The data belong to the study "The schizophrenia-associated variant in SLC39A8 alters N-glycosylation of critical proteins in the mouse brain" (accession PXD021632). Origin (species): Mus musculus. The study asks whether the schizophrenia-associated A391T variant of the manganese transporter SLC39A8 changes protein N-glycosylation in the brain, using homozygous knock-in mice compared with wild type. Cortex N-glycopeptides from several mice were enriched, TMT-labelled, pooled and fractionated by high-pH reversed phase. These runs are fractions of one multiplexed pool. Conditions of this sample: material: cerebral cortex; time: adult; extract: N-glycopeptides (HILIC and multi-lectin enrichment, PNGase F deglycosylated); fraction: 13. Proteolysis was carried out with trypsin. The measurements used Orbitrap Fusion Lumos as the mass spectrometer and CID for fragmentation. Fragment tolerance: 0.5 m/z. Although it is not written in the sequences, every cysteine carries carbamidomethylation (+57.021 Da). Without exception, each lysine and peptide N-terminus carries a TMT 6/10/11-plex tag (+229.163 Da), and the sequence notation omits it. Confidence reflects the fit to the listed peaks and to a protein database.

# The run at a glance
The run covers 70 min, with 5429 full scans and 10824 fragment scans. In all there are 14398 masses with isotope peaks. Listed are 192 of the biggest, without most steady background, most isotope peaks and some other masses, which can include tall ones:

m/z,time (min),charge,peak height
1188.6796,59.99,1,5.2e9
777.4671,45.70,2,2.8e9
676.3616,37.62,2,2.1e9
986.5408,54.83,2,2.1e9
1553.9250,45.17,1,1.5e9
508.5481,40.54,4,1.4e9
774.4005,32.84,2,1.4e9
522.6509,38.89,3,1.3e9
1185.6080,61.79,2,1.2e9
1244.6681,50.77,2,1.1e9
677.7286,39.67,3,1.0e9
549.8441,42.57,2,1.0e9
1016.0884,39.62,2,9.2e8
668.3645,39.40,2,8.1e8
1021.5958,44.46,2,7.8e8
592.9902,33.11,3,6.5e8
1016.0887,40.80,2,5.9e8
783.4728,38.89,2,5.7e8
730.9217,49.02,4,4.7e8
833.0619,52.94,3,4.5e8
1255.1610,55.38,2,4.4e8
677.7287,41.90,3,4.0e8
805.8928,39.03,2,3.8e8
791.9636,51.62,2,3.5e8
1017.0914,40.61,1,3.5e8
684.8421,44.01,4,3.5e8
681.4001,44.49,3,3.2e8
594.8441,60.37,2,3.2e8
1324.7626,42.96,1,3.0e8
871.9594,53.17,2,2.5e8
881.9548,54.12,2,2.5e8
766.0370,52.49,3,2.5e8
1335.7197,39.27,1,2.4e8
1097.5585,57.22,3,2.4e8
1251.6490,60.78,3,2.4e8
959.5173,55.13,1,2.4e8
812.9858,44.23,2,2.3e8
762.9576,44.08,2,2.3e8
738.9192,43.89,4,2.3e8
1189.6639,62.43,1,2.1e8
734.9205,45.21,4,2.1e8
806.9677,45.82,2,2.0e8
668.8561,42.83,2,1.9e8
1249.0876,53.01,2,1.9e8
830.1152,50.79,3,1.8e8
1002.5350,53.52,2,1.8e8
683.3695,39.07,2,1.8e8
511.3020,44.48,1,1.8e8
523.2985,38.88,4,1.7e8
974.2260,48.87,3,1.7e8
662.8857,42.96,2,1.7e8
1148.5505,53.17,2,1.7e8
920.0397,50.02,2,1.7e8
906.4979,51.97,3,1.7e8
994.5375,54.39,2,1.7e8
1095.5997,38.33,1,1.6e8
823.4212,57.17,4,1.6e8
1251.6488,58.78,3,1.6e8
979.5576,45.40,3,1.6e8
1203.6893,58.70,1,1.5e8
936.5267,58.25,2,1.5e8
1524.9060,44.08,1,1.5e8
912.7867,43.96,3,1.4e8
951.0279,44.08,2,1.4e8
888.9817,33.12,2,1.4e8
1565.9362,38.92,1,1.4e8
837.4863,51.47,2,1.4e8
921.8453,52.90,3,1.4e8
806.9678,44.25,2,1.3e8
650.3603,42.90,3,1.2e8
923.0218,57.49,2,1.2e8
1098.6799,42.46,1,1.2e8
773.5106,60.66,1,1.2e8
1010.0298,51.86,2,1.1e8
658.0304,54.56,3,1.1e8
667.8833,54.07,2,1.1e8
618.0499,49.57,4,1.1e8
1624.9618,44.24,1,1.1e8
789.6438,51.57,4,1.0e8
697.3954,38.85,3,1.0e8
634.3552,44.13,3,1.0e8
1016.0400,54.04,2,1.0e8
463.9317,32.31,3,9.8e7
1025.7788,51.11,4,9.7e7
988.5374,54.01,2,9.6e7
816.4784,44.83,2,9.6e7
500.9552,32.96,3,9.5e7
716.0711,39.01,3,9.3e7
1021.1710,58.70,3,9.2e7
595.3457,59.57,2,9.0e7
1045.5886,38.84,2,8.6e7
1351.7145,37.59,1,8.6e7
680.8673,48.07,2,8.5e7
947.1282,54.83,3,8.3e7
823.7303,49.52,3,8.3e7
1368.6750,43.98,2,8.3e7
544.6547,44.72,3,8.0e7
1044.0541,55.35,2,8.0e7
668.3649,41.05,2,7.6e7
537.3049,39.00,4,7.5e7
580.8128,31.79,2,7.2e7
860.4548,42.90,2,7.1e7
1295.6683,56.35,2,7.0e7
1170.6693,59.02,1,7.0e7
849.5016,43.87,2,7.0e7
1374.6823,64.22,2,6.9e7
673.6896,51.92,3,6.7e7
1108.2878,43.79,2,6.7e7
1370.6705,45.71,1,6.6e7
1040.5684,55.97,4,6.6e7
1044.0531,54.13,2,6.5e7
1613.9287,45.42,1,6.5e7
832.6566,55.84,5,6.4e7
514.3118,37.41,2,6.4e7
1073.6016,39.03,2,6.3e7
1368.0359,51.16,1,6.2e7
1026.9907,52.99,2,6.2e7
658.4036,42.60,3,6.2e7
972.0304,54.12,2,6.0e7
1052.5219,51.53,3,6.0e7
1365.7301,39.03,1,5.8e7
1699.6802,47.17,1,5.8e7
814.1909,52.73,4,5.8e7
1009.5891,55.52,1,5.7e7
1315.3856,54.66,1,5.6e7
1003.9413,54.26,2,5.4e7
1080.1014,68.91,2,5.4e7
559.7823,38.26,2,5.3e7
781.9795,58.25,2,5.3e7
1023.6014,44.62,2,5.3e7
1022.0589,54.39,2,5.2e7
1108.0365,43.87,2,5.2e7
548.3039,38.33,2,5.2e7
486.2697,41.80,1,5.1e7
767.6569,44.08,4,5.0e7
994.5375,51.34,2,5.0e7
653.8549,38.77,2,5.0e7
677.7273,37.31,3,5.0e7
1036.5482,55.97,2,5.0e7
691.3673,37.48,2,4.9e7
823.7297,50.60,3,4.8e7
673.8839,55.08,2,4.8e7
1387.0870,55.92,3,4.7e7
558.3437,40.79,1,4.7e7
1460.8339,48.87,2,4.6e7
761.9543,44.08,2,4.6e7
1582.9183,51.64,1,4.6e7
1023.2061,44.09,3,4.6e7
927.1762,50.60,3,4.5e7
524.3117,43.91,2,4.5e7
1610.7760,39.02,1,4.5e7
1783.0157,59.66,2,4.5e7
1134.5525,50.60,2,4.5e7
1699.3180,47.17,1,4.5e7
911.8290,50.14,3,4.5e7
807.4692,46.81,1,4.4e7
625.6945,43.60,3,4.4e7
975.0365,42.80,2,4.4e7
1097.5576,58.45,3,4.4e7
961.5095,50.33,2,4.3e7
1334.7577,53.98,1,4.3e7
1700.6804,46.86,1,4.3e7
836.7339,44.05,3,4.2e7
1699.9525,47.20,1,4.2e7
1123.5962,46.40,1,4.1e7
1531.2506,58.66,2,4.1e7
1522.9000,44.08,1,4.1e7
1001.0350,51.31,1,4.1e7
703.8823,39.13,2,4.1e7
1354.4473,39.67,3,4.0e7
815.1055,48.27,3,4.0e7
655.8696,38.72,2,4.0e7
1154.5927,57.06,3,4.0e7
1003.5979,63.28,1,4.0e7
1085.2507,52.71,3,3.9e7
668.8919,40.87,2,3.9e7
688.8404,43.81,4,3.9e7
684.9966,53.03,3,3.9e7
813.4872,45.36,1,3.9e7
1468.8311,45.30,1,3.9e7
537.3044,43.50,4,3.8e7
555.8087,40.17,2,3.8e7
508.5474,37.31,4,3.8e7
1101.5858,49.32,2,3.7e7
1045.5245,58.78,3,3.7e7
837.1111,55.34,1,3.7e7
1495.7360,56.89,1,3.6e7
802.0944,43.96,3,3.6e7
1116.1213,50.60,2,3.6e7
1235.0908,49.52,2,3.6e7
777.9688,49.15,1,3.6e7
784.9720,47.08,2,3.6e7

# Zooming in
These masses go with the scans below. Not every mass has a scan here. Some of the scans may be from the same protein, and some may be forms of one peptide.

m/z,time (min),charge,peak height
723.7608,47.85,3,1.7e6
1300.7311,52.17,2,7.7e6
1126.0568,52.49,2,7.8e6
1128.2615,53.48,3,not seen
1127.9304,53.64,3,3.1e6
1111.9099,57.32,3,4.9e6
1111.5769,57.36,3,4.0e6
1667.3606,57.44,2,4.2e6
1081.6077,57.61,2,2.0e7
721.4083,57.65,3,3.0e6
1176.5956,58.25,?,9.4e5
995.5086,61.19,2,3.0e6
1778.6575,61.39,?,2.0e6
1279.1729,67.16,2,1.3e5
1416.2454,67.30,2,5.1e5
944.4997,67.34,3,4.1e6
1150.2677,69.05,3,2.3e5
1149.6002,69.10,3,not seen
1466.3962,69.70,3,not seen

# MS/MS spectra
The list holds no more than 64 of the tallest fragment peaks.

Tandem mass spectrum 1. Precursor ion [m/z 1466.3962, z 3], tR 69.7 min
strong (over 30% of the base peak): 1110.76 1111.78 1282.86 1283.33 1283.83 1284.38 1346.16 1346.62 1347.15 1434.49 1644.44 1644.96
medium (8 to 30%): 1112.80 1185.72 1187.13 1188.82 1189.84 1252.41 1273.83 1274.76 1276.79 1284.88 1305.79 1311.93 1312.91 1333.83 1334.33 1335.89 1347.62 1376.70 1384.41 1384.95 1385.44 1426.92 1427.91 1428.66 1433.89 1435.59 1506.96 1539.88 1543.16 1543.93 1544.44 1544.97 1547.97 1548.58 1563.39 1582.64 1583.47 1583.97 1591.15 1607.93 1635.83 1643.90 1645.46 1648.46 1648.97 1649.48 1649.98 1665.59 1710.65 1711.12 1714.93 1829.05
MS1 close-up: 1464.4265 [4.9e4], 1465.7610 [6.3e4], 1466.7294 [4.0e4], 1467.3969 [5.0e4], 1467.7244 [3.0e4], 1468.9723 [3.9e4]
Peak labels: none made
Proposed sequence: not identified

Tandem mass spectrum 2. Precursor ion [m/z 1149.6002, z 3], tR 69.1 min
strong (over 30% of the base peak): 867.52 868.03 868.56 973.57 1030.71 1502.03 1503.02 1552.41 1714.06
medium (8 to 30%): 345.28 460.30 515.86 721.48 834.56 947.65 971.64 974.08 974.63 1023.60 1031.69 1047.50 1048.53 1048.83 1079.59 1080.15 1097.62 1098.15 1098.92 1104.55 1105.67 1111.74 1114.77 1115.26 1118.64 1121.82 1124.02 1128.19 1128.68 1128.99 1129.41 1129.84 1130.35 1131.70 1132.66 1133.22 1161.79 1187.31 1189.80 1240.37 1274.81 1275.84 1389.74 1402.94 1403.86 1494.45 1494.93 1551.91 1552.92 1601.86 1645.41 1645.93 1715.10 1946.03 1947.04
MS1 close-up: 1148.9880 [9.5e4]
Peak labels: 867.52 is y13++, 1502.03 is b12, 1030.71 is b8-H2O, 973.57 is y15++, 1714.06 is b14, 1503.02 is b12 isotope, 1274.81 is b10, 834.56 is b6, 1946.03 is y15, 721.48 is b5, 1402.94 is b11, 1551.91 is b24++, 1275.84 is b10 isotope, 947.65 is b7, 1031.69 is b8-H2O isotope, 1947.04 is y15 isotope, 1715.10 is b14 isotope, 1601.86 is y11-H2O, 1118.64 is y8, 1403.86 is b11 isotope, 1048.83 is b8, 1161.79 is b9, 460.30 is y4, 345.28 is y3, 971.64 is y24+++, 1494.45 is b23++
Proposed sequence: FSAGELLTLLQVPDGGWWEGEKDDGLR (0.90)

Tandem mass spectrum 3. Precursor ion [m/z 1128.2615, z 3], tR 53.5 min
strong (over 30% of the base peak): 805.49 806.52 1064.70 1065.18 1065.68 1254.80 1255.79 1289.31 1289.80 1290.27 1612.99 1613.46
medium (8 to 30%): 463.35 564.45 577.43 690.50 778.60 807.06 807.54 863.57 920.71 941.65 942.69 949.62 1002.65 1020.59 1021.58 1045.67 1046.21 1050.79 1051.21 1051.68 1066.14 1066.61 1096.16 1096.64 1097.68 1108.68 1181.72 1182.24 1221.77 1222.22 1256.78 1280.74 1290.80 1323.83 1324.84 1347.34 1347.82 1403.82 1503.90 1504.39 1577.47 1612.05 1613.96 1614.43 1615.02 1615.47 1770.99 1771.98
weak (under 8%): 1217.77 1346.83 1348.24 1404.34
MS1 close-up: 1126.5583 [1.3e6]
Peak labels: 1254.80 is y9, 1065.18 is b15++, 1255.79 is y9 isotope, 805.49 is b5, 1289.80 is y19++, 806.52 is b5 isotope, 577.43 is b3, 1020.59 is b8, 1347.34 is y20++, 1403.82 is y21++, 1503.90 is y23++, 1045.67 is y14++, 941.65 is y6, 1612.05 is y10, 920.71 is y12++, 1221.77 is b18++, 690.50 is b4, 949.62 is b7, 1771.98 is b14, 564.45 is y3, 1182.24 is y16++, 778.60 is y5, 463.35 is y2, 942.69 is y6 isotope, 1021.58 is b8 isotope, 1217.77 is y17++
Proposed sequence: FAEIN(+0.98)GSALCSYN(+0.98)IKPSEYTLTSK (0.98)

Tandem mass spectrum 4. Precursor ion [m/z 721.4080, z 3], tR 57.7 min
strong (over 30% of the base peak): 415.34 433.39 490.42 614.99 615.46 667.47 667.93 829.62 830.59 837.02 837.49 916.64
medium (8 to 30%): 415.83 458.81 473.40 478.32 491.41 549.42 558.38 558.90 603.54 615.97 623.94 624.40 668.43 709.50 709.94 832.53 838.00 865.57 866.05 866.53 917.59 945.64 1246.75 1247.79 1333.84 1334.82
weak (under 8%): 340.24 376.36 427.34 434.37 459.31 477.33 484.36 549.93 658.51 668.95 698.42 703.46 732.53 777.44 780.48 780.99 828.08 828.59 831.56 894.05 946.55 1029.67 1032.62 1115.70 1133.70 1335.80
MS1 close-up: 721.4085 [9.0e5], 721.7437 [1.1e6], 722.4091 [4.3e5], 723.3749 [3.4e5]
Peak labels: 829.62 is y6, 667.47 is b10++, 614.99 is b9-H2O++, 490.42 is y3, 916.64 is y7, 837.02 is b13++, 433.39 is y2, 415.34 is y2-H2O or y6++, 830.59 is y6 isotope, 1333.84 is b10, 865.57 is b14++, 917.59 is y7 isotope, 623.94 is b9++, 558.38 is b8-H2O++, 1246.75 is b9, 945.64 is b6, 1334.82 is b10 isotope, 491.41 is y3 isotope, 603.54 is y4, 458.81 is y7++, 473.40 is y3-NH3 or b6++, 832.53 is b5, 1247.79 is b9 isotope, 1032.62 is b7, 434.37 is y2 isotope, 376.36 is y1, 894.05 is b15++, 658.51 is b10-H2O++, 732.53 is y5, 477.33 is a2, 828.08 is b13-H2O++, 946.55 is b6 isotope, 780.48 is b12++, 1029.67 is y8, 1133.70 is b8, 1115.70 is b8-H2O
Proposed sequence: N(+0.98)CTLLLSTLSPELGGK (0.95)

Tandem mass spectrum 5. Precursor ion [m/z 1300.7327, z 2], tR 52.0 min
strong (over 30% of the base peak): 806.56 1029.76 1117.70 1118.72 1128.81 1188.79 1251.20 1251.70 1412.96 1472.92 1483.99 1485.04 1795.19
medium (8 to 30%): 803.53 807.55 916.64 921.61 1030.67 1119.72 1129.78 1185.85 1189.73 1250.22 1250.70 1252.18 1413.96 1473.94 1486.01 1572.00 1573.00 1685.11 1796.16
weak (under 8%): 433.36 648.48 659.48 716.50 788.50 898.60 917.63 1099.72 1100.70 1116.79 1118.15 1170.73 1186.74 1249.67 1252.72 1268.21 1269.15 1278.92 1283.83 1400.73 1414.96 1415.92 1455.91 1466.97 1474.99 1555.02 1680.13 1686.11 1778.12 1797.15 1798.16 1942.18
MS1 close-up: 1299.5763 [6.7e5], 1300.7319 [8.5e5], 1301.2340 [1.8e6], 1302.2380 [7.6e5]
Peak labels: 1117.70 is y9, 1483.99 is b13, 806.56 is y6, 1128.81 is b9, 1029.76 is b8, 1795.19 is b16, 1472.92 is y13, 1188.79 is y10, 1412.96 is b12, 1485.04 is b13 isotope, 1572.00 is y14, 916.64 is b7, 1129.78 is b9 isotope, 1796.16 is b16 isotope, 1473.94 is y13 isotope, 807.55 is y6 isotope, 1030.67 is b8 isotope, 1573.00 is y14 isotope, 921.61 is y7, 803.53 is b6, 1185.85 is b10, 1189.73 is y10 isotope, 1413.96 is b12 isotope, 1685.11 is y15, 917.63 is b7 isotope, 1415.92 is y12, 898.60 is b7-H2O, 659.48 is b4, 1942.18 is y18, 1283.83 is y11-H2O, 716.50 is b5, 1680.13 is b15, 1099.72 is y9-H2O, 1686.11 is y15 isotope, 1778.12 is b16-NH3, 1466.97 is b13-NH3, 1555.02 is y14-NH3, 648.48 is y4, 788.50 is y6-H2O, 1186.74 is b10 isotope, 433.36 is y2, 1170.73 is y10-H2O
Proposed sequence: SLTQGSLIVGNLAPVN(+0.98)GTSQGK (0.99)

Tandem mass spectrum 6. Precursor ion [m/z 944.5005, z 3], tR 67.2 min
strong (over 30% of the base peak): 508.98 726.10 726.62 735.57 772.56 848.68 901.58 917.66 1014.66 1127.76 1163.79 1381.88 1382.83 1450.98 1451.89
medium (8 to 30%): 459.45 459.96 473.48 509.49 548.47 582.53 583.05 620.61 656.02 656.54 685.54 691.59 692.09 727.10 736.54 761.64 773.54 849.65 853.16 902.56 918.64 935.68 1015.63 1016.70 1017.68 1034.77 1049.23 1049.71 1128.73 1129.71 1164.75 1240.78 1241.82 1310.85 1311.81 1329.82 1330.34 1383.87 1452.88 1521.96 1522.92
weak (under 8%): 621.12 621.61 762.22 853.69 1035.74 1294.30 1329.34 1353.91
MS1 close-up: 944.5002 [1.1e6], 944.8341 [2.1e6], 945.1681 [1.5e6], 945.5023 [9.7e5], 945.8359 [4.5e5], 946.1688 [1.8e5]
Peak labels: 1450.98 is y13, 1381.88 is b11, 1451.89 is y13 isotope, 1382.83 is b11 isotope, 901.58 is y8, 1014.66 is y9, 1127.76 is y10, 772.56 is y7, 726.10 is y13++, 917.66 is b7-H2O, 1163.79 is b9, 735.57 is b5, 848.68 is b6, 685.54 is y6, 1015.63 is y9 isotope, 1128.73 is y10 isotope, 1240.78 is y11, 1310.85 is b10, 1164.75 is b9 isotope, 902.56 is y8 isotope, 1034.77 is b8, 548.47 is y5, 736.54 is b5 isotope, 773.54 is y7 isotope, 620.61 is b4, 849.65 is b6 isotope, 1241.82 is y11 isotope, 1311.81 is b10 isotope, 1521.96 is y14, 935.68 is b7, 761.64 is y14++, 853.16 is b14++, 1522.92 is y14 isotope, 1049.23 is y19++, 473.48 is b3, 1035.74 is b8 isotope, 621.12 is y11++, 1353.91 is y12, 1329.34 is b23++
Proposed sequence: ATAFN(+0.98)LSVEFAPIILLESHCAAAR (0.95)

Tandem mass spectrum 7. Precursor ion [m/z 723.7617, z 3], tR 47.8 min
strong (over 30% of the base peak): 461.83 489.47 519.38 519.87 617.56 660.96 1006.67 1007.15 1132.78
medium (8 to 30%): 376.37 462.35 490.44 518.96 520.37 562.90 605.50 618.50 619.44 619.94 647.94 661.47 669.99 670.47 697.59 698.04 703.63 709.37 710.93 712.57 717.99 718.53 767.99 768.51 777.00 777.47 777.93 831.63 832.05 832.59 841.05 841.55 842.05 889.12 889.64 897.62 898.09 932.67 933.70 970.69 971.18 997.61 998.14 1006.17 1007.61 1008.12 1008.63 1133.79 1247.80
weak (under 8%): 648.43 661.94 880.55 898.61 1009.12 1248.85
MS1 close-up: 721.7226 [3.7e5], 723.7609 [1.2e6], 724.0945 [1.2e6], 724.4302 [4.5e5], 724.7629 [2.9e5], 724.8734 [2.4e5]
Peak labels: 519.38 is b5++, 1132.78 is y8, 461.83 is b4++, 617.56 is y3, 660.96 is b8-H2O++, 489.47 is y2, 376.37 is y1, 718.53 is y4, 1133.79 is y8 isotope, 669.99 is b8++, 841.05 is b11++, 777.00 is b10++, 619.44 is b7++, 831.63 is y5, 767.99 is b10-H2O++, 932.67 is y6, 897.62 is b12++, 618.50 is y3 isotope, 1247.80 is y9, 832.05 is b11-H2O++, 562.90 is b6++, 490.44 is y2 isotope, 933.70 is y6 isotope, 1248.85 is y9 isotope
Proposed sequence: YGKN(+0.98)DSLTLTQLK (0.95)

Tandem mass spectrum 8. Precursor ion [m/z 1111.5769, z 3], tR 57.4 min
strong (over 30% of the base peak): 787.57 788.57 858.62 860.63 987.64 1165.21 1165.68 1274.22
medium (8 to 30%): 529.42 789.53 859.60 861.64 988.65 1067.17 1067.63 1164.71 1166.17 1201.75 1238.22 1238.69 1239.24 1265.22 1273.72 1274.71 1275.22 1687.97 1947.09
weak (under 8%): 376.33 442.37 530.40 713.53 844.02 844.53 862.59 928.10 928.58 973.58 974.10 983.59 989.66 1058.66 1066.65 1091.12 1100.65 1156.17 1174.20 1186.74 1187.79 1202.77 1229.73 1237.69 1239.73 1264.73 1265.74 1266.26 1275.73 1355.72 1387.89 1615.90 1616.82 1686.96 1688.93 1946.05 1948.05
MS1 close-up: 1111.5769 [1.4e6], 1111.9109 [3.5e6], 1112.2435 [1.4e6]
Peak labels: 787.57 is y5, 788.57 is y5 isotope, 987.64 is y7, 860.63 is b6, 858.62 is y6, 1164.71 is b20-H2O++, 988.65 is y7 isotope, 859.60 is y6 isotope, 861.64 is b6 isotope, 1273.72 is b22++, 529.42 is b3, 1687.97 is b15 isotope, 1238.22 is b21++, 1947.09 is b17 isotope, 1201.75 is y9, 1686.96 is b15, 1387.89 is y10, 1066.65 is b18++, 442.37 is b2, 1946.05 is b17, 1202.77 is y9 isotope, 1186.74 is b10, 1264.73 is b22-H2O++, 844.02 is b15++, 713.53 is b5, 530.40 is b3 isotope, 973.58 is b17++, 376.33 is y1, 1187.79 is b10 isotope
Proposed sequence: VLSPSFPGTAN(+0.98)GSQLCVWTIEAPEGQK (0.75) or VLSPSFPGTANGSQ(+0.98)LCVWTIEAPEGQK (0.10)

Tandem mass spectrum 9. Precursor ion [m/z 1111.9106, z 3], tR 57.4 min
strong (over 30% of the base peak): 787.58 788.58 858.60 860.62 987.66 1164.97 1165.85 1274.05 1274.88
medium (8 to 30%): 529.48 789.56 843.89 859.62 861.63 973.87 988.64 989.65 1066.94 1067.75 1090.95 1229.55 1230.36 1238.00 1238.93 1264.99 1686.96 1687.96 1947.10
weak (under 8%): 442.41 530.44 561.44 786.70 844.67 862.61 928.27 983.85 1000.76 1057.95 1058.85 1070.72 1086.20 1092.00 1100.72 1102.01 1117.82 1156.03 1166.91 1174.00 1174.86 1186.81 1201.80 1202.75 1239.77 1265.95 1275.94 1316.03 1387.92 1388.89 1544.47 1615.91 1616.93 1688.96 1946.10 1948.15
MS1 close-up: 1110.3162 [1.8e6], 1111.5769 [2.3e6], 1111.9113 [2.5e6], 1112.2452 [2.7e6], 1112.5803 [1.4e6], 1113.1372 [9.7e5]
Peak labels: 787.58 is y5, 1274.05 is b22++, 987.66 is y7, 858.60 is y6, 788.58 is y5 isotope, 860.62 is b6, 861.63 is b6 isotope, 1066.94 is b18++, 1238.93 is b21++, 859.62 is y6 isotope, 1238.00 is y21++, 529.48 is b3, 973.87 is b17++, 1947.10 is b17, 1201.80 is y9, 1202.75 is y9 isotope, 1387.92 is y10, 442.41 is b2, 1117.82 is b19++, 1948.15 is b17 isotope, 530.44 is b3 isotope, 1388.89 is y10 isotope, 1186.81 is b10, 561.44 is y3, 1100.72 is y8
Proposed sequence: VLSPSFPGTAN(+0.98)GSQ(+0.98)LCVWTIEAPEGQK (0.50) or VLSPSFPGTAN(+0.98)GSQLCVWTIEAPEGQK as its M+1 isotope (0.35) or VLSPSFPGTANGSQ(+0.98)LCVWTIEAPEGQK as its M+1 isotope (0.05)

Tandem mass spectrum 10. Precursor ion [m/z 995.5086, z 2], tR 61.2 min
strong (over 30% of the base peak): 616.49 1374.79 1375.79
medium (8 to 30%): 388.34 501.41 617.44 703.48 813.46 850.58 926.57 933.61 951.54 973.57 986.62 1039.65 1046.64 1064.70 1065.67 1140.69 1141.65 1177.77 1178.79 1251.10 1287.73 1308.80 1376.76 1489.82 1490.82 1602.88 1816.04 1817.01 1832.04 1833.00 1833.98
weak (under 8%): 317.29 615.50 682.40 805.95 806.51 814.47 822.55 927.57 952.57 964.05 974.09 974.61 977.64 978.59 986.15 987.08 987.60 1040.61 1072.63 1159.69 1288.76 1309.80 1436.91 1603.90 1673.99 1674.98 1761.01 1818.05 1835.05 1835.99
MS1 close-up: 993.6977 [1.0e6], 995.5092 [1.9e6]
Peak labels: 1374.79 is y11, 616.49 is b4, 1375.79 is y11 isotope, 1177.77 is b9, 1816.04 is b14, 813.46 is y6, 1064.70 is b8, 1489.82 is y12, 951.54 is b7, 617.44 is b4 isotope, 926.57 is y7, 1140.69 is y9, 986.62 is precursor-H2O++, 1039.65 is y8, 1046.64 is b8-H2O, 850.58 is b6, 1178.79 is b9 isotope, 1817.01 is b14 isotope, 388.34 is b2, 1308.80 is b10, 1287.73 is y10, 703.48 is b5, 1490.82 is y12 isotope, 933.61 is b7-H2O, 501.41 is b3, 1141.65 is y9 isotope, 1602.88 is y13, 1065.67 is b8 isotope, 1673.99 is y14, 814.47 is y6 isotope, 927.57 is y7 isotope, 1436.91 is b11, 1603.90 is y13 isotope, 1159.69 is b9-H2O, 1040.61 is y8 isotope, 952.57 is b7 isotope, 1309.80 is b10 isotope, 822.55 is a6, 1288.76 is y10 isotope, 1674.98 is y14 isotope, 682.40 is y5, 317.29 is b1
Proposed sequence: SALDSFTLIMQTYN(+0.98)R (0.95)

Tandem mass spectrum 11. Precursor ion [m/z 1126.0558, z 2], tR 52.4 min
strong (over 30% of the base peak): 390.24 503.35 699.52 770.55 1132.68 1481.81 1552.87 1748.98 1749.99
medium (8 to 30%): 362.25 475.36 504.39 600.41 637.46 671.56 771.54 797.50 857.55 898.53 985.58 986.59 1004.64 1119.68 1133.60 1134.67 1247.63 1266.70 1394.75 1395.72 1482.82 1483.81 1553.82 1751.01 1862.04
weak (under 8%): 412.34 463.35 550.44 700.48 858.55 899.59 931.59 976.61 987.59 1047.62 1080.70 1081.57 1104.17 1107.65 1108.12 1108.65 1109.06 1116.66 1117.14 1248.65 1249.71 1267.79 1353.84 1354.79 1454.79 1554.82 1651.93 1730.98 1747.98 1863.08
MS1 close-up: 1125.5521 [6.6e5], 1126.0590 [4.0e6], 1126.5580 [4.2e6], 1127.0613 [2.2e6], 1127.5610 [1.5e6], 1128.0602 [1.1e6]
Peak labels: 1748.98 is y14, 503.35 is b2, 1132.68 is y8, 1749.99 is y14 isotope, 1552.87 is y12, 390.24 is b1, 699.52 is b4, 1481.81 is y11, 770.55 is b5, 1133.60 is y8 isotope, 1247.63 is y9, 985.58 is y7, 1482.82 is y11 isotope, 1553.82 is y12 isotope, 1394.75 is y10, 857.55 is b6, 475.36 is a2, 1266.70 is b9, 797.50 is y5, 898.53 is y6, 637.46 is y4, 1862.04 is y15, 1395.72 is y10 isotope, 1119.68 is b8, 362.25 is a1, 671.56 is a4, 1004.64 is b7, 600.41 is b3, 771.54 is b5 isotope, 504.39 is b2 isotope, 700.48 is b4 isotope, 1863.08 is y15 isotope, 1353.84 is b10, 1117.14 is precursor-H2O++, 858.55 is b6 isotope, 1651.93 is y13, 1730.98 is y14-H2O, 899.59 is y6 isotope, 1267.79 is b9 isotope, 931.59 is y15++, 976.61 is a7, 1354.79 is b10 isotope, 463.35 is y2, 1454.79 is b11, 550.44 is y3
Proposed sequence: CLPVASFN(+0.98)FSTCSSSK (0.98)

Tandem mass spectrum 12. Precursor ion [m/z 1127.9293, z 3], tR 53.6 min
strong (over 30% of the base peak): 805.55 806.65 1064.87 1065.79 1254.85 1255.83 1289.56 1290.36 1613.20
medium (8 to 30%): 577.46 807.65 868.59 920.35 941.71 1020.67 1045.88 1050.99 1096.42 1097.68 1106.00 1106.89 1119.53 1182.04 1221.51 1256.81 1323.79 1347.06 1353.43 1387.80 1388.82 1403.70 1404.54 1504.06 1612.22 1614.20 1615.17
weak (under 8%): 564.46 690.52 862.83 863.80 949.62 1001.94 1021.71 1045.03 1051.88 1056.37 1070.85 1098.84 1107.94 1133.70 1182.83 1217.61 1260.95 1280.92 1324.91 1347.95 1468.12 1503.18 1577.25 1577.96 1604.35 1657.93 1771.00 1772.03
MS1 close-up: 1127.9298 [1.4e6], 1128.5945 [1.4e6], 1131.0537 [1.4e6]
Relative to scan 3, this peptide measures about 1.00 Da lighter. Recurring here: that scan's y6, y9, y10, y12++, y16++, y19++, y20++ and y21++.
Peak labels: 1064.87 is b15++, 1289.56 is y19++, 1254.85 is y9, 805.55 is b5, 1255.83 is y9 isotope, 1612.22 is y10, 1347.06 is y20++, 577.46 is b3, 1504.06 is b23++, 1403.70 is y21++, 1221.51 is b18++, 1020.67 is b8, 941.71 is y6, 920.35 is y12++, 1353.43 is b20++, 1182.04 is y16++, 1771.00 is b14, 690.52 is b4, 564.46 is y3, 1772.03 is b14 isotope, 1001.94 is y13++, 1657.93 is b13, 1468.12 is y22++, 949.62 is b7, 1133.70 is b9, 1070.85 is y7, 1021.71 is b8 isotope, 1260.95 is y18++
Proposed sequence: FAEIN(+0.98)GSALCSYNIKPSEYTLTSK (0.95)

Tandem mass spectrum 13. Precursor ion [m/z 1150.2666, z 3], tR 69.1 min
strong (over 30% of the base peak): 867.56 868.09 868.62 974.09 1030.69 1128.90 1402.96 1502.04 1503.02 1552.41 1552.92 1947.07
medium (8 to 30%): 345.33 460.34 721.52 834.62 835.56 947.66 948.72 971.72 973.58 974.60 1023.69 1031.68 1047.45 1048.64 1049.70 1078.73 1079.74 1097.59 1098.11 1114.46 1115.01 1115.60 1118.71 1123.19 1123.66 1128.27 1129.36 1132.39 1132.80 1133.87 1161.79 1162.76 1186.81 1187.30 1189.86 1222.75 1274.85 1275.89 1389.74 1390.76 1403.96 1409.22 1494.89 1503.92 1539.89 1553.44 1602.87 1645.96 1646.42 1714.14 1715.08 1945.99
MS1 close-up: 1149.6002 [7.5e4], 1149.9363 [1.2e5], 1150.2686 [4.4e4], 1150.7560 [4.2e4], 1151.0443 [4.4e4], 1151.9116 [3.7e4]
Peak labels: 867.56 is y13++, 1503.02 is b12, 1552.41 is b24++, 1030.69 is b8-H2O, 721.52 is b5, 973.58 is y15++, 1048.64 is b8, 834.62 is b6, 1274.85 is b10, 947.66 is b7, 1031.68 is b8-H2O isotope, 1118.71 is y8, 1494.89 is b23++, 1945.99 is y15, 345.33 is y3, 1503.92 is b12 isotope, 1161.79 is b9, 460.34 is y4, 1078.73 is y17-H2O++, 948.72 is b7 isotope, 1602.87 is y11-NH3, 835.56 is b6 isotope, 1162.76 is b9 isotope, 1049.70 is b8 isotope
Proposed sequence: FSAGELLTLLQ(+0.98)VPDGGWWEGEKDDGLR as its M+1 isotope (0.60) or FSAGELLTLLQVPDGGWWEGEKDDGLR as its M+2 isotope (0.30)

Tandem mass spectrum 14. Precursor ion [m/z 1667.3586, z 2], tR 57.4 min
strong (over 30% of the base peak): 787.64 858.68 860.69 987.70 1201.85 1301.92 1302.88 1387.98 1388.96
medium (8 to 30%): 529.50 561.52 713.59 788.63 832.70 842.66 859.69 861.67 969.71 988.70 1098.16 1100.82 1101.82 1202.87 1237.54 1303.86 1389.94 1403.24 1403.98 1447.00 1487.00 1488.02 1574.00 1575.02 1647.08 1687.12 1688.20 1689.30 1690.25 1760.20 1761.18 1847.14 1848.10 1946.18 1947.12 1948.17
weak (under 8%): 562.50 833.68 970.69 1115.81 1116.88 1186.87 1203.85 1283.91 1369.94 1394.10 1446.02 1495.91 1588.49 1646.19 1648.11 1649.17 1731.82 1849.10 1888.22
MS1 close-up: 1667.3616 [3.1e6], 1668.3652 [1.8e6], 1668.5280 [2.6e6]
Peak labels: 1301.92 is b11, 787.64 is y5, 1302.88 is b11 isotope, 1387.98 is y10, 858.68 is y6, 987.70 is y7, 1201.85 is y9, 860.69 is b6, 1388.96 is y10 isotope, 788.63 is y5 isotope, 1202.87 is y9 isotope, 1947.12 is b17 isotope, 1946.18 is b17, 1100.82 is y8, 859.69 is y6 isotope, 988.70 is y7 isotope, 561.52 is y3, 1487.00 is y11, 832.70 is a6, 1688.20 is b15 isotope, 529.50 is b3, 861.67 is b6 isotope, 1647.08 is y12, 1687.12 is b15, 1101.82 is y8 isotope, 969.71 is y7-H2O, 1237.54 is y21++, 842.66 is b6-H2O, 1847.14 is b16, 1574.00 is b14, 1488.02 is y11 isotope, 1848.10 is b16 isotope, 713.59 is b5, 1761.18 is y13 isotope, 1760.20 is y13, 1575.02 is b14 isotope, 1186.87 is b10, 1115.81 is b9, 1446.02 is b13, 1394.10 is y24-H2O++, 1648.11 is y12 isotope, 1283.91 is b11-H2O, 1116.88 is b9 isotope, 562.50 is y3 isotope, 1888.22 is y14, 1369.94 is y10-H2O
Proposed sequence: VLSPSFPGTAN(+0.98)GSQLCVWTIEAPEGQK as its M+1 isotope (0.80) or VLSPSFPGTAN(+0.98)GSQ(+0.98)LCVWTIEAPEGQK (0.10)

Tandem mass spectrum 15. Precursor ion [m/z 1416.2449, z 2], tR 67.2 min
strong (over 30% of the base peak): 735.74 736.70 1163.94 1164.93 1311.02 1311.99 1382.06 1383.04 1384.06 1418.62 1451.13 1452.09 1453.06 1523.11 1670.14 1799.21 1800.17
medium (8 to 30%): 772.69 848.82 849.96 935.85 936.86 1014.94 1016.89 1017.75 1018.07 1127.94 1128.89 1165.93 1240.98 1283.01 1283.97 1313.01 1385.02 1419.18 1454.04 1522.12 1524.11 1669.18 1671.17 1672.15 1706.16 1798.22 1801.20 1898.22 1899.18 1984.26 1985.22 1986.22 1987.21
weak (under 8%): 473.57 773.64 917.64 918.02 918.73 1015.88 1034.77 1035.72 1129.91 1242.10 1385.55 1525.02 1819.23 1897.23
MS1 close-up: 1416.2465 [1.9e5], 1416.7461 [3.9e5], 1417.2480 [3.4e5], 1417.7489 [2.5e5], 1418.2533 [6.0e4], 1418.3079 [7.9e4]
Same neutral mass as scan 6, in a different charge state and at about the same time. The peaks in common include that scan's b10, b11, y7, y9, y10, y11, y13 and y14.
Peak labels: 735.74 is b5, 1451.13 is y13, 736.70 is b5 isotope, 1382.06 is b11, 1163.94 is b9, 1311.02 is b10, 1522.12 is y14, 1016.89 is b8-H2O, 935.85 is b7, 1669.18 is y15, 848.82 is b6, 1798.22 is y16, 1127.94 is y10, 772.69 is y7, 936.86 is b7 isotope, 1240.98 is y11, 1984.26 is y18, 1283.01 is a10, 1014.94 is y9, 849.96 is b6 isotope, 1034.77 is b8, 473.57 is b3, 917.64 is b7-H2O, 1242.10 is y11 isotope, 1015.88 is y9 isotope, 1897.23 is y17, 773.64 is y7 isotope
Proposed sequence: ATAFN(+0.98)LSVEFAPIILLESHCAAAR (0.95)

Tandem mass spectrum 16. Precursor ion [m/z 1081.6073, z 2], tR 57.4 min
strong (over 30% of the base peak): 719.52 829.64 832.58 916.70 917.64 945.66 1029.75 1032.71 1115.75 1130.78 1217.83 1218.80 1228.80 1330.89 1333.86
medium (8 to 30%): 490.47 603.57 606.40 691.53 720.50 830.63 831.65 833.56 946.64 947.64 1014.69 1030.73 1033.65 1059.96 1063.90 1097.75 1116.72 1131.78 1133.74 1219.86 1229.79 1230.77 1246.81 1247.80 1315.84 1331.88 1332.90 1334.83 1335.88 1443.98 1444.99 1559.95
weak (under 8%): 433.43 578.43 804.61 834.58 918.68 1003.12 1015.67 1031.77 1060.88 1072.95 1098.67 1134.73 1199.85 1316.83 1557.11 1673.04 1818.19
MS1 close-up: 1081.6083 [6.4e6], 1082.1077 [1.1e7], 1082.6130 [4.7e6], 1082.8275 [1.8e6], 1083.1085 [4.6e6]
Same neutral mass as scan 4, at another charge and at about the same time. Shared peaks include scan 4's b9, b10, y2, y3, y4, y6, y7 and y8.
Peak labels: 829.64 is y6, 1217.83 is y10, 916.70 is y7, 945.66 is b6, 832.58 is b5, 1333.86 is b10, 1330.89 is y11, 1228.80 is b9-H2O, 1218.80 is y10 isotope, 719.52 is b4, 1032.71 is b7, 917.64 is y7 isotope, 1029.75 is y8, 1130.78 is y9, 1115.75 is b8-H2O, 830.63 is y6 isotope, 946.64 is b6 isotope, 1334.83 is b10 isotope, 1443.98 is y12, 1246.81 is b9, 1331.88 is y11 isotope, 833.56 is b5 isotope, 603.57 is y4, 1315.84 is b10-H2O, 490.47 is y3, 1131.78 is y9 isotope, 1030.73 is y8 isotope, 606.40 is b3, 1444.99 is y12 isotope, 1033.65 is b7 isotope, 1133.74 is b8, 1014.69 is b7-H2O, 1247.80 is b9 isotope, 1559.95 is b12, 691.53 is a4, 720.50 is b4 isotope, 1072.95 is precursor-H2O++, 1818.19 is y15, 804.61 is a5, 433.43 is y2, 1673.04 is b13, 1557.11 is y13, 1134.73 is b8 isotope, 578.43 is a3, 1199.85 is y10-H2O
Proposed sequence: N(+0.98)CTLLLSTLSPELGGK (0.98)

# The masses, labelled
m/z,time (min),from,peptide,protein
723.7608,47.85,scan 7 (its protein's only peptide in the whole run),YGKN(+0.98)DSLTLTQLK,Slc39a14 (rests on one peptide)
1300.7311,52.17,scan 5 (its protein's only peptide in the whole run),SLTQGSLIVGNLAPVN(+0.98)GTSQGK,Hspg2 (rests on one peptide)
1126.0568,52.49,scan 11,CLPVASFN(+0.98)FSTCSSSK,Adam22
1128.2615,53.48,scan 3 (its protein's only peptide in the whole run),FAEIN(+0.98)GSALCSYN(+0.98)IKPSEYTLTSK,Slc44a1 (rests on one peptide)
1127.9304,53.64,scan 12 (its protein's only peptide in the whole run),FAEIN(+0.98)GSALCSYNIKPSEYTLTSK,Slc44a1 (rests on one peptide)
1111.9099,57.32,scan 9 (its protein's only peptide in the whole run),VLSPSFPGTAN(+0.98)GSQ(+0.98)LCVWTIEAPEGQK (uncertain),Sez6l (rests on one peptide)
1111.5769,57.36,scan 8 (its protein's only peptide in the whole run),VLSPSFPGTAN(+0.98)GSQLCVWTIEAPEGQK (site uncertain),Sez6l (rests on one peptide)
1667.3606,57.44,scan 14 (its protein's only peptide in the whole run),VLSPSFPGTAN(+0.98)GSQLCVWTIEAPEGQK as its M+1 isotope (uncertain),Sez6l (rests on one peptide)
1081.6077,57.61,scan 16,N(+0.98)CTLLLSTLSPELGGK,Mag
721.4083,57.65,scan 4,N(+0.98)CTLLLSTLSPELGGK,Mag
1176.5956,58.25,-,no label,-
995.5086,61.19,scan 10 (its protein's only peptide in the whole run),SALDSFTLIMQTYN(+0.98)R,Extl2 (rests on one peptide)
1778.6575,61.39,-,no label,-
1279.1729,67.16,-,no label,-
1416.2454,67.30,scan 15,ATAFN(+0.98)LSVEFAPIILLESHCAAAR,Mag
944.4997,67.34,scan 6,ATAFN(+0.98)LSVEFAPIILLESHCAAAR,Mag
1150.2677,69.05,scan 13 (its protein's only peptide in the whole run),FSAGELLTLLQ(+0.98)VPDGGWWEGEKDDGLR as its M+1 isotope (uncertain),Gas7 (rests on one peptide)
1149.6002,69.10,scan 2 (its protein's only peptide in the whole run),FSAGELLTLLQVPDGGWWEGEKDDGLR,Gas7 (rests on one peptide)
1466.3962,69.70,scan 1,no label,-

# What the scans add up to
- Scans 4, 6, 15 and 16: 2 peptides of Myelin-associated glycoprotein (Mag, P20917). These scans cover residues 99-114 and 402-425 of its 627 residues.